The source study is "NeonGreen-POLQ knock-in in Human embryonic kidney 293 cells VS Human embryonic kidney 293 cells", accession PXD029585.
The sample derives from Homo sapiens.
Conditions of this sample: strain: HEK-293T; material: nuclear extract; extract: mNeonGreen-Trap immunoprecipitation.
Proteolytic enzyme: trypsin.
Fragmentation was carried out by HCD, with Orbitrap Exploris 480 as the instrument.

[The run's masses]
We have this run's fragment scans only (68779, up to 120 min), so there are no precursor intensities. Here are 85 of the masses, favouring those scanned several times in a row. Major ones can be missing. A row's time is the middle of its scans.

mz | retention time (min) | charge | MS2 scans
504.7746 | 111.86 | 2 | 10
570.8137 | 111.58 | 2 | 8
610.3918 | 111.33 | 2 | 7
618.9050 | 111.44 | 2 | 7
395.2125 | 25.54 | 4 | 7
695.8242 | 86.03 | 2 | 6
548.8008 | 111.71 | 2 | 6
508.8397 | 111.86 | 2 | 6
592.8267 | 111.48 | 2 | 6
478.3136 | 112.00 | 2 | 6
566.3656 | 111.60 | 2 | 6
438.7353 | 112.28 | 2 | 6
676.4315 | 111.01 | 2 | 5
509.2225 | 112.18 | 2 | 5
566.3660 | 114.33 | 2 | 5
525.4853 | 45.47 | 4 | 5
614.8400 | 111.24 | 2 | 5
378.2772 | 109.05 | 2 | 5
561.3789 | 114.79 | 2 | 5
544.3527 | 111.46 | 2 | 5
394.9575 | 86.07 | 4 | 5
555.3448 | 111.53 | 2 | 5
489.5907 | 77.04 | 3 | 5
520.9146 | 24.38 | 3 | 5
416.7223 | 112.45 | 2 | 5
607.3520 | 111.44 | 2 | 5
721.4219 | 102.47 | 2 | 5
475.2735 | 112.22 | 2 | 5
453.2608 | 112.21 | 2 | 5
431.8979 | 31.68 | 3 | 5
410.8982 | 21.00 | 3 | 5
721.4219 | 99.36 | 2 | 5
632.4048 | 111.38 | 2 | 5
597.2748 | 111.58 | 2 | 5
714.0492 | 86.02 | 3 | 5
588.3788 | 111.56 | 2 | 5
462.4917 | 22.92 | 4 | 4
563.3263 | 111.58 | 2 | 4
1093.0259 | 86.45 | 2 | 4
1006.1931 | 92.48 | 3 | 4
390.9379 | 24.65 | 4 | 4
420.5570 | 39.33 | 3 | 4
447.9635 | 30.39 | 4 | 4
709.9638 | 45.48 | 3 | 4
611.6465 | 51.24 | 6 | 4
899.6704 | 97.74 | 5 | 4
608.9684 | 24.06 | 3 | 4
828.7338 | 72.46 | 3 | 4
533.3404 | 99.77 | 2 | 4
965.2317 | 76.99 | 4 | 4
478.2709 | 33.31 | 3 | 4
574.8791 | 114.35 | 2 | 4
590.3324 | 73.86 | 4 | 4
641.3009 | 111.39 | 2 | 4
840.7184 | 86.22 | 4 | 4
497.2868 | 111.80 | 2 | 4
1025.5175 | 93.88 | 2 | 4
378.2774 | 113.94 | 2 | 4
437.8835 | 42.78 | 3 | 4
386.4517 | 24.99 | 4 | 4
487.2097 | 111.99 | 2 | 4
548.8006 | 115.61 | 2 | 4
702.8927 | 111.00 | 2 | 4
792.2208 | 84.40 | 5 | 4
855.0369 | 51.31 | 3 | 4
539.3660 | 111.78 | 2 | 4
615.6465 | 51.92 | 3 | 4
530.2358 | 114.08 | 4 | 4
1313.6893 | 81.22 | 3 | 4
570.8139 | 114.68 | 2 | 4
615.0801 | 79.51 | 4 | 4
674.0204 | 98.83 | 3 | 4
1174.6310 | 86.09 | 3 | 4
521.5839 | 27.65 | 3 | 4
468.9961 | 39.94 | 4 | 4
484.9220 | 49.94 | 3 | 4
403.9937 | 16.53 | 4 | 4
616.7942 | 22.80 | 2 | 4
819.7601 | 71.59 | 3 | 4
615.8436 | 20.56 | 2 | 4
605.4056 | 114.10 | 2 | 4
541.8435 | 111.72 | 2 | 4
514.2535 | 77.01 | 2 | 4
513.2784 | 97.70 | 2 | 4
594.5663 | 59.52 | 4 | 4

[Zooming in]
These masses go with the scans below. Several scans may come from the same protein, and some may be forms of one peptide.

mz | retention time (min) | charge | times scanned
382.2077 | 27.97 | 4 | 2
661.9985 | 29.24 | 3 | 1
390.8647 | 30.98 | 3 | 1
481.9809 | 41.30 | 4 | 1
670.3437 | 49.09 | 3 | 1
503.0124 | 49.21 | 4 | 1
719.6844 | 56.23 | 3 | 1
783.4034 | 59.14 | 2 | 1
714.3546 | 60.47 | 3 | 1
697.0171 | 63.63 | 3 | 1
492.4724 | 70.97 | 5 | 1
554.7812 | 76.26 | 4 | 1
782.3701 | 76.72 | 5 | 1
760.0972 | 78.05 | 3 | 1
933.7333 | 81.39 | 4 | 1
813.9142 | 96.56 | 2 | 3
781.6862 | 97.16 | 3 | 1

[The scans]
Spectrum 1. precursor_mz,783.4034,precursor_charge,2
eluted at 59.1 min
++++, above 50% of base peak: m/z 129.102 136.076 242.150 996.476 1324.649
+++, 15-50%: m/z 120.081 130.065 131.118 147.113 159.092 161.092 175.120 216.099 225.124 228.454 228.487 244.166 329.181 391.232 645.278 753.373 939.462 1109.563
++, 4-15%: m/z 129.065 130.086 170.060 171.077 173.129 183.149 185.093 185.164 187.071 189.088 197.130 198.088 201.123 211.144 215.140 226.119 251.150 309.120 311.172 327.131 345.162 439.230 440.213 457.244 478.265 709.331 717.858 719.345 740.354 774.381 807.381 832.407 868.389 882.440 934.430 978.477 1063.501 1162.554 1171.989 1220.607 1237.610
Labelled peaks: y1 +K (147.11), y2 +P (244.17), y3 +F (391.23), y4 +S (478.27), y7 +EFQ (882.44), y8 +G (939.46), y9 +G (996.48), y10 +I (1109.56), y11 +Q (1237.61), y12 +S (1324.65), b2 +IQ (242.15), b3 +S (329.18), b4 +Q (457.24), y1-H2O (129.10), y1-NH3 (130.09), y9-H2O (978.48), y11-NH3 (1220.61), y13-H2O(2+) (717.86), b2-NH3 (225.12), b3-H2O (311.17), b4-H2O (439.23), b4-NH3 (440.21), internal-GE (187.07), internal-QS-H2O (198.09), internal-QS (216.10), Imm-F (120.08)
Interpretation: IQSQIGGEFQSFPK
Confidence in the match: weak, 50%
Could also be: LQSQIGGEFQSFPK (weak, 50%)
Source protein: Mitochondrial nicotinamide adenine dinucleotide transporter SLC25A51 (SLC25A51, Q9H1U9) (or a close relative)

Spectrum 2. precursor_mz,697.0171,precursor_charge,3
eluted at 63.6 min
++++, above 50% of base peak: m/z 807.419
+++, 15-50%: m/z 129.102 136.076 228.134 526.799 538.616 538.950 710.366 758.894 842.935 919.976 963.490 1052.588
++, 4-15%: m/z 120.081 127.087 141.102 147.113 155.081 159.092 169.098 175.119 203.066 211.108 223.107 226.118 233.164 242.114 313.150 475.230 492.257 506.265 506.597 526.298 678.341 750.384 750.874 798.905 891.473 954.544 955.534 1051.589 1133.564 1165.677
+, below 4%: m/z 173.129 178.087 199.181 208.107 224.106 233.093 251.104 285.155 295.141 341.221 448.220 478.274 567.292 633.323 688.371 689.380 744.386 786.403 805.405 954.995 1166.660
Labelled peaks: y1 +R (175.12), y4 +PGY (492.26), y5 +W (678.34), y11(2+) (710.37), y12(2+) +P (758.89), y13(2+) +P (807.42), y14(2+) +A (842.94), y15(2+) +P (891.47), y16(2+) +G (919.98), y17(2+) +S (963.49), b2 +YS (251.10), y4-NH3 (475.23), y12-NH3(2+) (750.38), y13-NH3(2+) (798.91), b2-H2O (233.09), a2 (223.11), internal-GP-CO (127.09), internal-PA-CO (141.10), internal-GP (155.08), internal-PA (169.10), internal-GPA (226.12), internal-NI (228.13), internal-SGP (242.11), internal-SGPA (313.15), Imm-F (120.08), Imm-Y (136.08), Imm-W (159.09)
Interpretation: YSGPAPPPNRFNIWPGYR
Confidence in the match: very strong, 99%
Source protein: BUD13 homolog (BUD13, Q9BRD0)

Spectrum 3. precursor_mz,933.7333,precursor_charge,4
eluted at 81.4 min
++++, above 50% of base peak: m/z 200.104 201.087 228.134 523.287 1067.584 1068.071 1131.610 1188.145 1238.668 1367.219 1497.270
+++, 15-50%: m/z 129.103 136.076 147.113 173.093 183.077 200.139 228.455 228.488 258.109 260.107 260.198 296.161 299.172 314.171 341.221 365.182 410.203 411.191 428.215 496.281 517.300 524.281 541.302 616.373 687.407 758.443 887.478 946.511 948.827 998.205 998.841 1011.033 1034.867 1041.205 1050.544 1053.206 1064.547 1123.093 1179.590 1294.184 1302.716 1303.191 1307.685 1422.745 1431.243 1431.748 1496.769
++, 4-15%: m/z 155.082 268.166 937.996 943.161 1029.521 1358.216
Labelled peaks: y1 +K (147.11), y2 +L (260.20), y4 +EQ (517.30), y5 +V (616.37), y6 +A (687.41), y7 +A (758.44), y8 +E (887.48), y9 +Y (1050.54), y10 +E (1179.59), y11 +K (1307.69), y16(2+) (946.51), y17(2+) +E (1011.03), y18(2+) +L (1067.58), y19(2+) +Q (1131.61), y20(2+) +L (1188.15), y21(2+) +T (1238.67), y23(2+) +EQ (1367.22), y24(2+) +Q (1431.24), y25(2+) +M (1496.77), y27(3+) +AQ (1064.55), b2 +EA (201.09), b3 +L (314.17), b4 +N (428.22), b5 +L (541.30), y1-H2O (129.10), y16-NH3(2+) (938.00), y19-NH3(2+) (1123.09), y22-NH3(2+) (1294.18), y23-H2O(2+) (1358.22), y24-NH3(2+) (1422.75), b2-H2O (183.08), b3-H2O (296.16), b4-H2O (410.20), b4-NH3 (411.19), b5-H2O (523.29), a2 (173.09), internal-AQ (200.10), internal-LN-CO (200.14), internal-LN (228.13), internal-QE (258.11), internal-QM (260.11), internal-ALN (299.17), internal-LNL (341.22), Imm-Y (136.08), y24(2+) M+1 (1431.75), y25(2+) M+1 (1497.27)
Interpretation: EALNLAQMQEQTLQLEQQSKLKEYEAAVEQLK
Confidence in the match: very strong, 99%
Source protein: ATPase family AAA domain-containing protein 3B (ATAD3B, Q5T9A4)

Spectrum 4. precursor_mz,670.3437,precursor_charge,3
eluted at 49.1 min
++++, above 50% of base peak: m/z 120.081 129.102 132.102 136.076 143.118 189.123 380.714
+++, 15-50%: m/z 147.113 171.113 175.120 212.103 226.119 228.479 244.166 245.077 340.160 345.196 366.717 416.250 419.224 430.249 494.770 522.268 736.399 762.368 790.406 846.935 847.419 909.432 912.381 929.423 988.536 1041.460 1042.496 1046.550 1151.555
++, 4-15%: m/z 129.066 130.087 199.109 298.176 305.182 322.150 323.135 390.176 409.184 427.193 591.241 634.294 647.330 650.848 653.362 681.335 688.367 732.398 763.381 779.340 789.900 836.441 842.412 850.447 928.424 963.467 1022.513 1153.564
Labelled peaks: y1 +R (175.12), y6 (736.40), y9 +PNV (1046.55), b7 (779.34), b7(2+) (390.18), b9 +LA (963.47), b10-H2O (1042.50), b17-NH3(2+) (909.43), Imm-Y (136.08)
Interpretation: ARHDSPDLAPNVTYSLPR
Confidence in the match: weak, 60%
Source protein: BUD13 homolog (BUD13, Q9BRD0), if the peptide is right

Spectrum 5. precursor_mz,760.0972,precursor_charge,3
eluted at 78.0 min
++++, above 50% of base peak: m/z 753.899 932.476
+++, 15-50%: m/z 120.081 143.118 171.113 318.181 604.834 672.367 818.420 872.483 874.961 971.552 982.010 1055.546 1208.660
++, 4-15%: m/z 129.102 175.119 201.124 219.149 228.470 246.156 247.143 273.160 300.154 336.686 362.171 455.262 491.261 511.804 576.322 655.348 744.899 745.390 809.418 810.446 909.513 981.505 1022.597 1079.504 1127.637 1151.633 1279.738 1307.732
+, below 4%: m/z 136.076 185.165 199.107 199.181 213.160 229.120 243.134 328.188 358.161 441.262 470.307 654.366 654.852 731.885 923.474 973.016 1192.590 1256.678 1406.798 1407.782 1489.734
Labelled peaks: y1 +R (175.12), y2 +A (246.16), y6 (672.37), y6(2+) (336.69), y8 +LS (872.48), y9 +V (971.55), y11 +GV (1127.64), y12 +E (1256.68), b4 (470.31), b7 +PQD (810.45), b8 +V (909.51), b8(2+) (455.26), b9 +L (1022.60), b9(2+) (511.80), b10 +E (1151.63), b10(2+) (576.32), b11 +G (1208.66), b11(2+) (604.83), b12 +V (1307.73), b12(2+) (654.37), b13 +V (1406.80), a2 (199.18), a12 (1279.74), internal-LEG (300.15), internal-DVL (328.19)
Interpretation: LLSRPQDVLEGVVLSPSLEAR
Confidence in the match: very strong, 98%
Source protein: ATPase family AAA domain-containing protein 3B (ATAD3B, Q5T9A4) (or a close relative)

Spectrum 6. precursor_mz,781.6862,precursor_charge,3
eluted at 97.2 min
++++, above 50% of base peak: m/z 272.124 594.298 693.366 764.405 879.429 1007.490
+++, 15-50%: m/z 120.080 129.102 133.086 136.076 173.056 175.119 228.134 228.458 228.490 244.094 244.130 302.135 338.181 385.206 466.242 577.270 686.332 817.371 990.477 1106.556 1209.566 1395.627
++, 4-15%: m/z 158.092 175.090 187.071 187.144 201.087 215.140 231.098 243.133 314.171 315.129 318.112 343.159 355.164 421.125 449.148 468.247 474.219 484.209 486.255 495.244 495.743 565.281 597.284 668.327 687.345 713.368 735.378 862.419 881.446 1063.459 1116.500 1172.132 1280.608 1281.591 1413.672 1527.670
Labelled peaks: y1 +R (175.12), y2 +Y (338.18), y3 +Q (466.24), y4 +Q (594.30), y5 +V (693.37), y6 +A (764.41), y7 +D (879.43), y8 +Q (1007.49), y9 +V (1106.56), y10 +C (1209.57), y11 +A (1280.61), y12 +D (1395.63), b2 +DG (173.06), b3 +V (272.12), b4 +L (385.21), b5 +T (486.26), b7 +EA (686.33), b8 +M (817.37), y1-NH3 (158.09), y4-NH3 (577.27), y8-H2O(2+) (495.24), b5-H2O (468.25), b6-H2O (597.28), b7-H2O (668.33), a3 (244.13), internal-DA (187.07), internal-LT-CO (187.14), internal-EA (201.09), internal-LT (215.14), internal-VQ (228.13), internal-TE (231.10), internal-QD (244.09), internal-TEA (302.14), internal-QDA (315.13), internal-MDA (318.11), internal-VQD (343.16), internal-AMMD (449.15), Imm-Y (136.08), y8-H2O(2+) M+1 (495.74)
Interpretation: DGVLTEAMMDACVQDAVQQYR
Confidence in the match: very strong, 99%
Source protein: ATPase family AAA domain-containing protein 3B (ATAD3B, Q5T9A4)

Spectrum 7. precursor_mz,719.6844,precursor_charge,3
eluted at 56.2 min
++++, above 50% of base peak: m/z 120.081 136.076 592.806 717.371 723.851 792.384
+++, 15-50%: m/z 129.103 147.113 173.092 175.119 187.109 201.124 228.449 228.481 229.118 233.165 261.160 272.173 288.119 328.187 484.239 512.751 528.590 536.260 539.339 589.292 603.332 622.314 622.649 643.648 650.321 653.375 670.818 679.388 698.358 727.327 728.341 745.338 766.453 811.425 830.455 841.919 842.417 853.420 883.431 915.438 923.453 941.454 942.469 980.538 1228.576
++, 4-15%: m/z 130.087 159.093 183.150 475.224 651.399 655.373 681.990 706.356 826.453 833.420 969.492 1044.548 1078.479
Labelled peaks: y1 +R (175.12), y8(2+) (536.26), y9(2+) +L (592.81), y10(2+) +D (650.32), y11(2+) +F (723.85), y12(2+) +H (792.38), y13(2+) +V (841.92), y14(2+) +M[+15.9949] (915.44), y15(3+) +V (643.65), y16(3+) +D (681.99), b2 +ID (229.12), b3 +V (328.19), b4 +M[+15.9949] (475.22), y14-CH4SO(2+) (883.43), a2 (201.12), precursor-CH4SO(3+) (698.36), Imm-F (120.08), y13(2+) M+1 (842.42)
Interpretation: IDVM[+15.9949]VHFDLPQQEERER
Confidence in the match: very strong, 99%
Source protein: ATPase family AAA domain-containing protein 3B (ATAD3B, Q5T9A4)
Probable second peptide in the scan: EAGTKEEPVTADVINPM[+15.9949]ALR/3 at m/z 719.70, with y5 (603.33), y6 (717.37), b7 (745.34), y7 (830.46), b9 (941.45), y9 (1044.55), b12 (1228.58)

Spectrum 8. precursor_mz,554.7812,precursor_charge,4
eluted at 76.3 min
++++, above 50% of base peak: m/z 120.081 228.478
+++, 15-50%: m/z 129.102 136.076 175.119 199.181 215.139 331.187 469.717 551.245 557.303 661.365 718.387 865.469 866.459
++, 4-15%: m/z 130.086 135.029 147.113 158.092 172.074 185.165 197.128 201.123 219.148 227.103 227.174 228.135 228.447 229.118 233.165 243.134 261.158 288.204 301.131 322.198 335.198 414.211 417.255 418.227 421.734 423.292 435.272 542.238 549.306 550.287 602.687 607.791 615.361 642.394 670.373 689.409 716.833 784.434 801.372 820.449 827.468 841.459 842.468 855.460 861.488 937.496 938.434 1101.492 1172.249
Labelled peaks: y1 +K (147.11), y2 +N (261.16), y7 (801.37), y8 +H (938.43), y8(2+) (469.72), y9 +Y (1101.49), y9(2+) (551.25), y10(2+) +L (607.79), y12(2+) +AF (716.83), b2 +DL (229.12), b5 +RAT (557.30), b7 +LN (784.43), b8 +A (855.46), y1-H2O (129.10), y1-NH3 (130.09), y9-H2O(2+) (542.24), b10-H2O(2+) (549.31), a2 (201.12), a8 (827.47), precursor-H2O(4+) (550.29), internal-LYH (414.21), Imm-F (120.08), Imm-Y (136.08)
Interpretation: DLRATLNAFLYHMGQHSNK
Confidence in the match: very strong, 99%
Source protein: ATPase family AAA domain-containing protein 3B (ATAD3B, Q5T9A4)

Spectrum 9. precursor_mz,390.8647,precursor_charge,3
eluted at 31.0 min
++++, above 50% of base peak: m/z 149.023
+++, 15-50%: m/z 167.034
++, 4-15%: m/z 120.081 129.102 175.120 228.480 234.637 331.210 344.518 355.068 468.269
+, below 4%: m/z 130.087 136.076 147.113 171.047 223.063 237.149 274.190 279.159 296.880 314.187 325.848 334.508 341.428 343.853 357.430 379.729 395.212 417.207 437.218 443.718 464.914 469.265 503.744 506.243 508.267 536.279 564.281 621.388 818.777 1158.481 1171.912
Labelled peaks: no assignments
Interpretation: no confident match

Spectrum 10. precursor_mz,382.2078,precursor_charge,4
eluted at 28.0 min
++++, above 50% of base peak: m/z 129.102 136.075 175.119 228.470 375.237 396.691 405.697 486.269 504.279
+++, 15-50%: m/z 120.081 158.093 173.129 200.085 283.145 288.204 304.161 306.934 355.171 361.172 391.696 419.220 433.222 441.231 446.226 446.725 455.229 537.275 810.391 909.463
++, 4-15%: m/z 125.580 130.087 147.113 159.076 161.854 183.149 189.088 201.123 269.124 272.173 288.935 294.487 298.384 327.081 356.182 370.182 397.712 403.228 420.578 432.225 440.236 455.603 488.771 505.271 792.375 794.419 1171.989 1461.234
Labelled peaks: y1 +R (175.12), y2 +I (288.20), y3 +S (375.24), y4 +E (504.28), b2 +AS (159.08), b6(2+) (355.17), b7 +T (810.39), b7(2+) (405.70), b8 +V (909.46), b8(2+) (455.23), y1-NH3 (158.09), y4-H2O (486.27), b7-H2O (792.38), b7-H2O(2+) (396.69), b8-H2O(2+) (446.23), b8-NH3(2+) (446.73), internal-TV-CO (173.13), internal-TV (201.12)
Interpretation: ASEHRQTVLESIR
Confidence in the match: very strong, 99%
Source protein: ATPase family AAA domain-containing protein 3B (ATAD3B, Q5T9A4)

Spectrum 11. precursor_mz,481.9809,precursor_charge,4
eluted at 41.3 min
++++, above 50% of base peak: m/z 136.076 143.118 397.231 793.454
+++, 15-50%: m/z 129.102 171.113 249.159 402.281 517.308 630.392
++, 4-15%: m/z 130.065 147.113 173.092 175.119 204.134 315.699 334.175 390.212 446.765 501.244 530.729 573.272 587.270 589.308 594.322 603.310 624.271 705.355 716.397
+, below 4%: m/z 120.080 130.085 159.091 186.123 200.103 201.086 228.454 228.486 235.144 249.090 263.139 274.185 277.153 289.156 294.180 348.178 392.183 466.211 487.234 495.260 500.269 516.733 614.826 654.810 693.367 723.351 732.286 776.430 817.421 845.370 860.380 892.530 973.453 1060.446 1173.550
Labelled peaks: y1 +K (147.11), y2 +G (204.13), y3 +W (390.21), y5 +AQ (589.31), b2 +AE (201.09), b8(2+) (466.21), b9 +E (1060.45), b9(2+) (530.73), b10(2+) +L (587.27), y1-H2O (129.10), y1-NH3 (130.09), y2-H2O (186.12), y4-NH3 (501.24), a2 (173.09), Imm-Y (136.08), Imm-W (159.09)
Interpretation: AEKDSERDELYAQWGK
Confidence in the match: very strong, 99%
Source protein: BUD13 homolog (BUD13, Q9BRD0)

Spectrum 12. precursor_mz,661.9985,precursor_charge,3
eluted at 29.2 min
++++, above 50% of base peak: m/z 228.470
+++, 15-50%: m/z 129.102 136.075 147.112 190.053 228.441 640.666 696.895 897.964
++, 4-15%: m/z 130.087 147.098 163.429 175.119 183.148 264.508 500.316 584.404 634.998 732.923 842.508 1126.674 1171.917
Labelled peaks: y1 +K (147.11), y8 (842.51), y10 +KR (1126.67), y12(2+) +HE (696.90), y16(2+) (897.96), b1 +[+42.0106]-M[+15.9949] (190.05), y1-H2O (129.10), y1-NH3 (130.09), precursor-CH4SO(3+) (640.67)
Interpretation: [+42.0106]-M[+15.9949]DSEAHEKRPPILTSSK
Confidence in the match: strong, 90%
Source protein: Mitochondrial nicotinamide adenine dinucleotide transporter SLC25A51 (SLC25A51, Q9H1U9)

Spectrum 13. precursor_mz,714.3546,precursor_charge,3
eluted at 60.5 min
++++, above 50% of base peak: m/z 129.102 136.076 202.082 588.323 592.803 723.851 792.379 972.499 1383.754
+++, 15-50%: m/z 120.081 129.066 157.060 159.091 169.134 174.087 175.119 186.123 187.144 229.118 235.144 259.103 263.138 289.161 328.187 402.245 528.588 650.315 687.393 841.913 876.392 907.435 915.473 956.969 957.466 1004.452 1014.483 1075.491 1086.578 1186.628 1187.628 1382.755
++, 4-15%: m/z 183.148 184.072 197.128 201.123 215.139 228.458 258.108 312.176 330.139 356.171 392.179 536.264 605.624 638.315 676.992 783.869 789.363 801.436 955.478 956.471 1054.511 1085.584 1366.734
Compared with scan 7, this peptide measures about 15.99 Da lighter. The peaks in common include that scan's b3, y1, y8(2+), y9(2+), y10(2+), y11(2+), y12(2+) and y13(2+). Shifted by that mass, divided by the ion's charge: that scan's y14(2+) to 907.44, y15(3+) to 638.32.
Labelled peaks: y1 +R (175.12), y8(2+) (536.26), y9(2+) +L (592.80), y10(2+) +D (650.32), y11(2+) +F (723.85), y12(2+) +H (792.38), y13(2+) +V (841.91), y14(2+) +M (907.44), y15(2+) +V (956.97), y15(3+) (638.32), y16(2+) +D (1014.48), b2 +ID (229.12), b3 +V (328.19), y12-NH3(2+) (783.87), a2 (201.12), Imm-F (120.08), y15(2+) M+1 (957.47)
Interpretation: IDVMVHFDLPQQEERER
Confidence in the match: very strong, 99%
Source protein: ATPase family AAA domain-containing protein 3B (ATAD3B, Q5T9A4)

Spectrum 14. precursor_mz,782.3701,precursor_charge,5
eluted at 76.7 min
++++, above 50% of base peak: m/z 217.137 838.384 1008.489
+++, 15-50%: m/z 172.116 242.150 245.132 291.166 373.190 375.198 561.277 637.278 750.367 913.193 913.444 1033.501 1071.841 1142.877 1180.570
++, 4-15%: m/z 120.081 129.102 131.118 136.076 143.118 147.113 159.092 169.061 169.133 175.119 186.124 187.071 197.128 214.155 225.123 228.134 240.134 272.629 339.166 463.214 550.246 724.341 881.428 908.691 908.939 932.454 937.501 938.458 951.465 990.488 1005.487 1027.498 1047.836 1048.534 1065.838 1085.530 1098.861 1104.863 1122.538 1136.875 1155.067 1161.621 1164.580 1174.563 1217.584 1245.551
Labelled peaks: y1 +R (175.12), y16(2+) (1005.49), y19(2+) +VAE (1155.07), b28(3+) (1085.53), b2-H2O (225.12), Imm-F (120.08)
Interpretation: LEKEEEEDDGDLPVVAEFVDERPEEVKQMEAFR isolated at M+1
Confidence in the match: weak, 45%
Source protein: BUD13 homolog (BUD13, Q9BRD0), if the peptide is right

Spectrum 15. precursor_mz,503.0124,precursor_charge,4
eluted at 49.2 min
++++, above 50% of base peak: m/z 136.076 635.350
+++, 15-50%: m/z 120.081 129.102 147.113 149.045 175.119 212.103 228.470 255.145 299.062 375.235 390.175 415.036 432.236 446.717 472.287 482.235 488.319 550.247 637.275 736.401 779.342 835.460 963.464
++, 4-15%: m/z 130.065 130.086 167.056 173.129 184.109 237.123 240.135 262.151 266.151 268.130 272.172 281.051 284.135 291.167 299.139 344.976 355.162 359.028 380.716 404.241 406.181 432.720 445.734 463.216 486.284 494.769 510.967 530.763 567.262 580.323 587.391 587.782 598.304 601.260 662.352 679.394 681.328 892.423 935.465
Labelled peaks: y1 +R (175.12), y2 +P (272.17), y4 +SL (472.29), y5 +Y (635.35), y6 +T (736.40), y7 +V (835.46), b5 (567.26), b5(2+) (284.14), b7 +PD (779.34), b7(2+) (390.18), b8 +L (892.42), b8(2+) (446.72), b9 +A (963.46), b9(2+) (482.24), b10(2+) +P (530.76), b11(2+) +N (587.78), y2-NH3 (255.15), a9 (935.47), internal-PN-CO (184.11), internal-PN (212.10), Imm-Y (136.08)
Interpretation: ARHDSPDLAPNVTYSLPR
Confidence in the match: very strong, 99%
Source protein: BUD13 homolog (BUD13, Q9BRD0)

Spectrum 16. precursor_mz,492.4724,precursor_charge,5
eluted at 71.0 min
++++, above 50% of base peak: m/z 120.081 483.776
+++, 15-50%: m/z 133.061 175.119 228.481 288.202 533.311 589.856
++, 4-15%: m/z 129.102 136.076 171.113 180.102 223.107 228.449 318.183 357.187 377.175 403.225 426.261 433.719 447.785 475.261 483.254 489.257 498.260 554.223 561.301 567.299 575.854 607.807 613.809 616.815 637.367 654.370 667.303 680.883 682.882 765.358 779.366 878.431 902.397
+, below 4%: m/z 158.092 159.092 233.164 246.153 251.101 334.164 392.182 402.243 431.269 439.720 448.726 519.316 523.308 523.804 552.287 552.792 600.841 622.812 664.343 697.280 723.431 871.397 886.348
Labelled peaks: y1 +R (175.12), y2 +A (246.15), y7(2+) (392.18), y8(2+) +L (448.73), y9(2+) +V (498.26), b7(2+) (426.26), b8(2+) +D (483.78), b9(2+) +V (533.31), b10(2+) +L (589.86), b11(2+) +E (654.37), b12(2+) +G (682.88), y1-NH3 (158.09), y7-H2O (765.36), y8-H2O (878.43), y8-H2O(2+) (439.72), y9-H2O(2+) (489.26), y11-H2O(2+) (567.30), b8-NH3(2+) (475.26)
Interpretation: RLLSRPQDVLEGVVLSPSLEAR with an aluminium ion in place of three protons (+23.958 Da); the site is not settled
Confidence in the match: strong, 90%
Source protein: ATPase family AAA domain-containing protein 3B (ATAD3B, Q5T9A4) (or a close relative)

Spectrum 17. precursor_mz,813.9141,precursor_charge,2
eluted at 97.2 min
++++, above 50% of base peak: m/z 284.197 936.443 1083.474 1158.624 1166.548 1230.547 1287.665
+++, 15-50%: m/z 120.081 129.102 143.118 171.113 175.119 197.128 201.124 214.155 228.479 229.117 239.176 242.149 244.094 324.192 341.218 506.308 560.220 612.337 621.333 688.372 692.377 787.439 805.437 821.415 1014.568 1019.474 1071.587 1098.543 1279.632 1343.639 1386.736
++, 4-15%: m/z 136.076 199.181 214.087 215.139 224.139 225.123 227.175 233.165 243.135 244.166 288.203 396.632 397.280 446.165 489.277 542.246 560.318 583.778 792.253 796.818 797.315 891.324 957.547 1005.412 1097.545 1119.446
Labelled peaks: y1 +R (175.12), y2 +L (288.20), y4 +AF (506.31), y5 +D (621.33), y6 +A (692.38), y7 +E (821.42), y8 +D (936.44), y9 +M[+15.9949] (1083.47), y9(2+) (542.25), y10 +F (1230.55), y11 +L (1343.64), b2 +GL (171.11), b3 +L (284.20), b4 +L (397.28), y4-NH3 (489.28), y9-CH4SO (1019.47), y10-CH4SO (1166.55), y11-CH4SO (1279.63), a2 (143.12), Imm-F (120.08)
Interpretation: GLLLFM[+15.9949]DEADAFLR
Confidence in the match: very strong, 99%
Source protein: ATPase family AAA domain-containing protein 3B (ATAD3B, Q5T9A4)

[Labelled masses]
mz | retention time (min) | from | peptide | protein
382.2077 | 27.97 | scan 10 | ASEHRQTVLESIR | ATAD3B
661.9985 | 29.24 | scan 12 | [+42.0106]-M[+15.9949]DSEAHEKRPPILTSSK | SLC25A51
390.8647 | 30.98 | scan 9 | unassigned | -
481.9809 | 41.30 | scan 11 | AEKDSERDELYAQWGK | BUD13
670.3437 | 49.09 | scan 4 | ARHDSPDLAPNVTYSLPR (uncertain) | BUD13, if the peptide is right
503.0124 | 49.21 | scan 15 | ARHDSPDLAPNVTYSLPR | BUD13
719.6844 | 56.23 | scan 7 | IDVM[+15.9949]VHFDLPQQEERER | ATAD3B
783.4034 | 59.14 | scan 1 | IQSQIGGEFQSFPK (I or L uncertain) | SLC25A51 (or a close relative)
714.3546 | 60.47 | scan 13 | IDVMVHFDLPQQEERER | ATAD3B
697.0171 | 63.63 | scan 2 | YSGPAPPPNRFNIWPGYR | BUD13
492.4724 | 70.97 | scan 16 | RLLSRPQDVLEGVVLSPSLEAR, carrying an aluminium ion in place of three protons (+23.958 Da) at an undetermined site | ATAD3B (or a close relative)
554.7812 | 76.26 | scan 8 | DLRATLNAFLYHMGQHSNK | ATAD3B
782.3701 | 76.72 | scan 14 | LEKEEEEDDGDLPVVAEFVDERPEEVKQMEAFR isolated at M+1 (only a guess) | BUD13, if the peptide is right
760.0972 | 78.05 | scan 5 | LLSRPQDVLEGVVLSPSLEAR | ATAD3B (or a close relative)
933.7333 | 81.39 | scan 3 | EALNLAQMQEQTLQLEQQSKLKEYEAAVEQLK | ATAD3B
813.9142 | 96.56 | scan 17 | GLLLFM[+15.9949]DEADAFLR | ATAD3B
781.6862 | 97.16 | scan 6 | DGVLTEAMMDACVQDAVQQYR | ATAD3B

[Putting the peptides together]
- Scans 1 and 12: 2 peptides of Mitochondrial nicotinamide adenine dinucleotide transporter SLC25A51 (SLC25A51, Q9H1U9). These scans cover residues 2-18 and 239-252 of its 297 residues. 1 of the peptides could also come from a close relative.
- Scans 2, 11 and 15: 3 peptides of BUD13 homolog (BUD13, Q9BRD0). These scans cover residues 267-284, 484-499 and 566-583 of its 619 residues. Scans 4 and 14 may belong here too.
- Scans 3, 5, 6, 7, 8, 10, 13, 16 and 17: 8 peptides of ATPase family AAA domain-containing protein 3B (ATAD3B, Q5T9A4). These scans cover residues 73-104, 215-227, 306-327, 405-418, 428-446, 467-483 and 546-566 of its 648 residues. 2 of the peptides could also come from a close relative.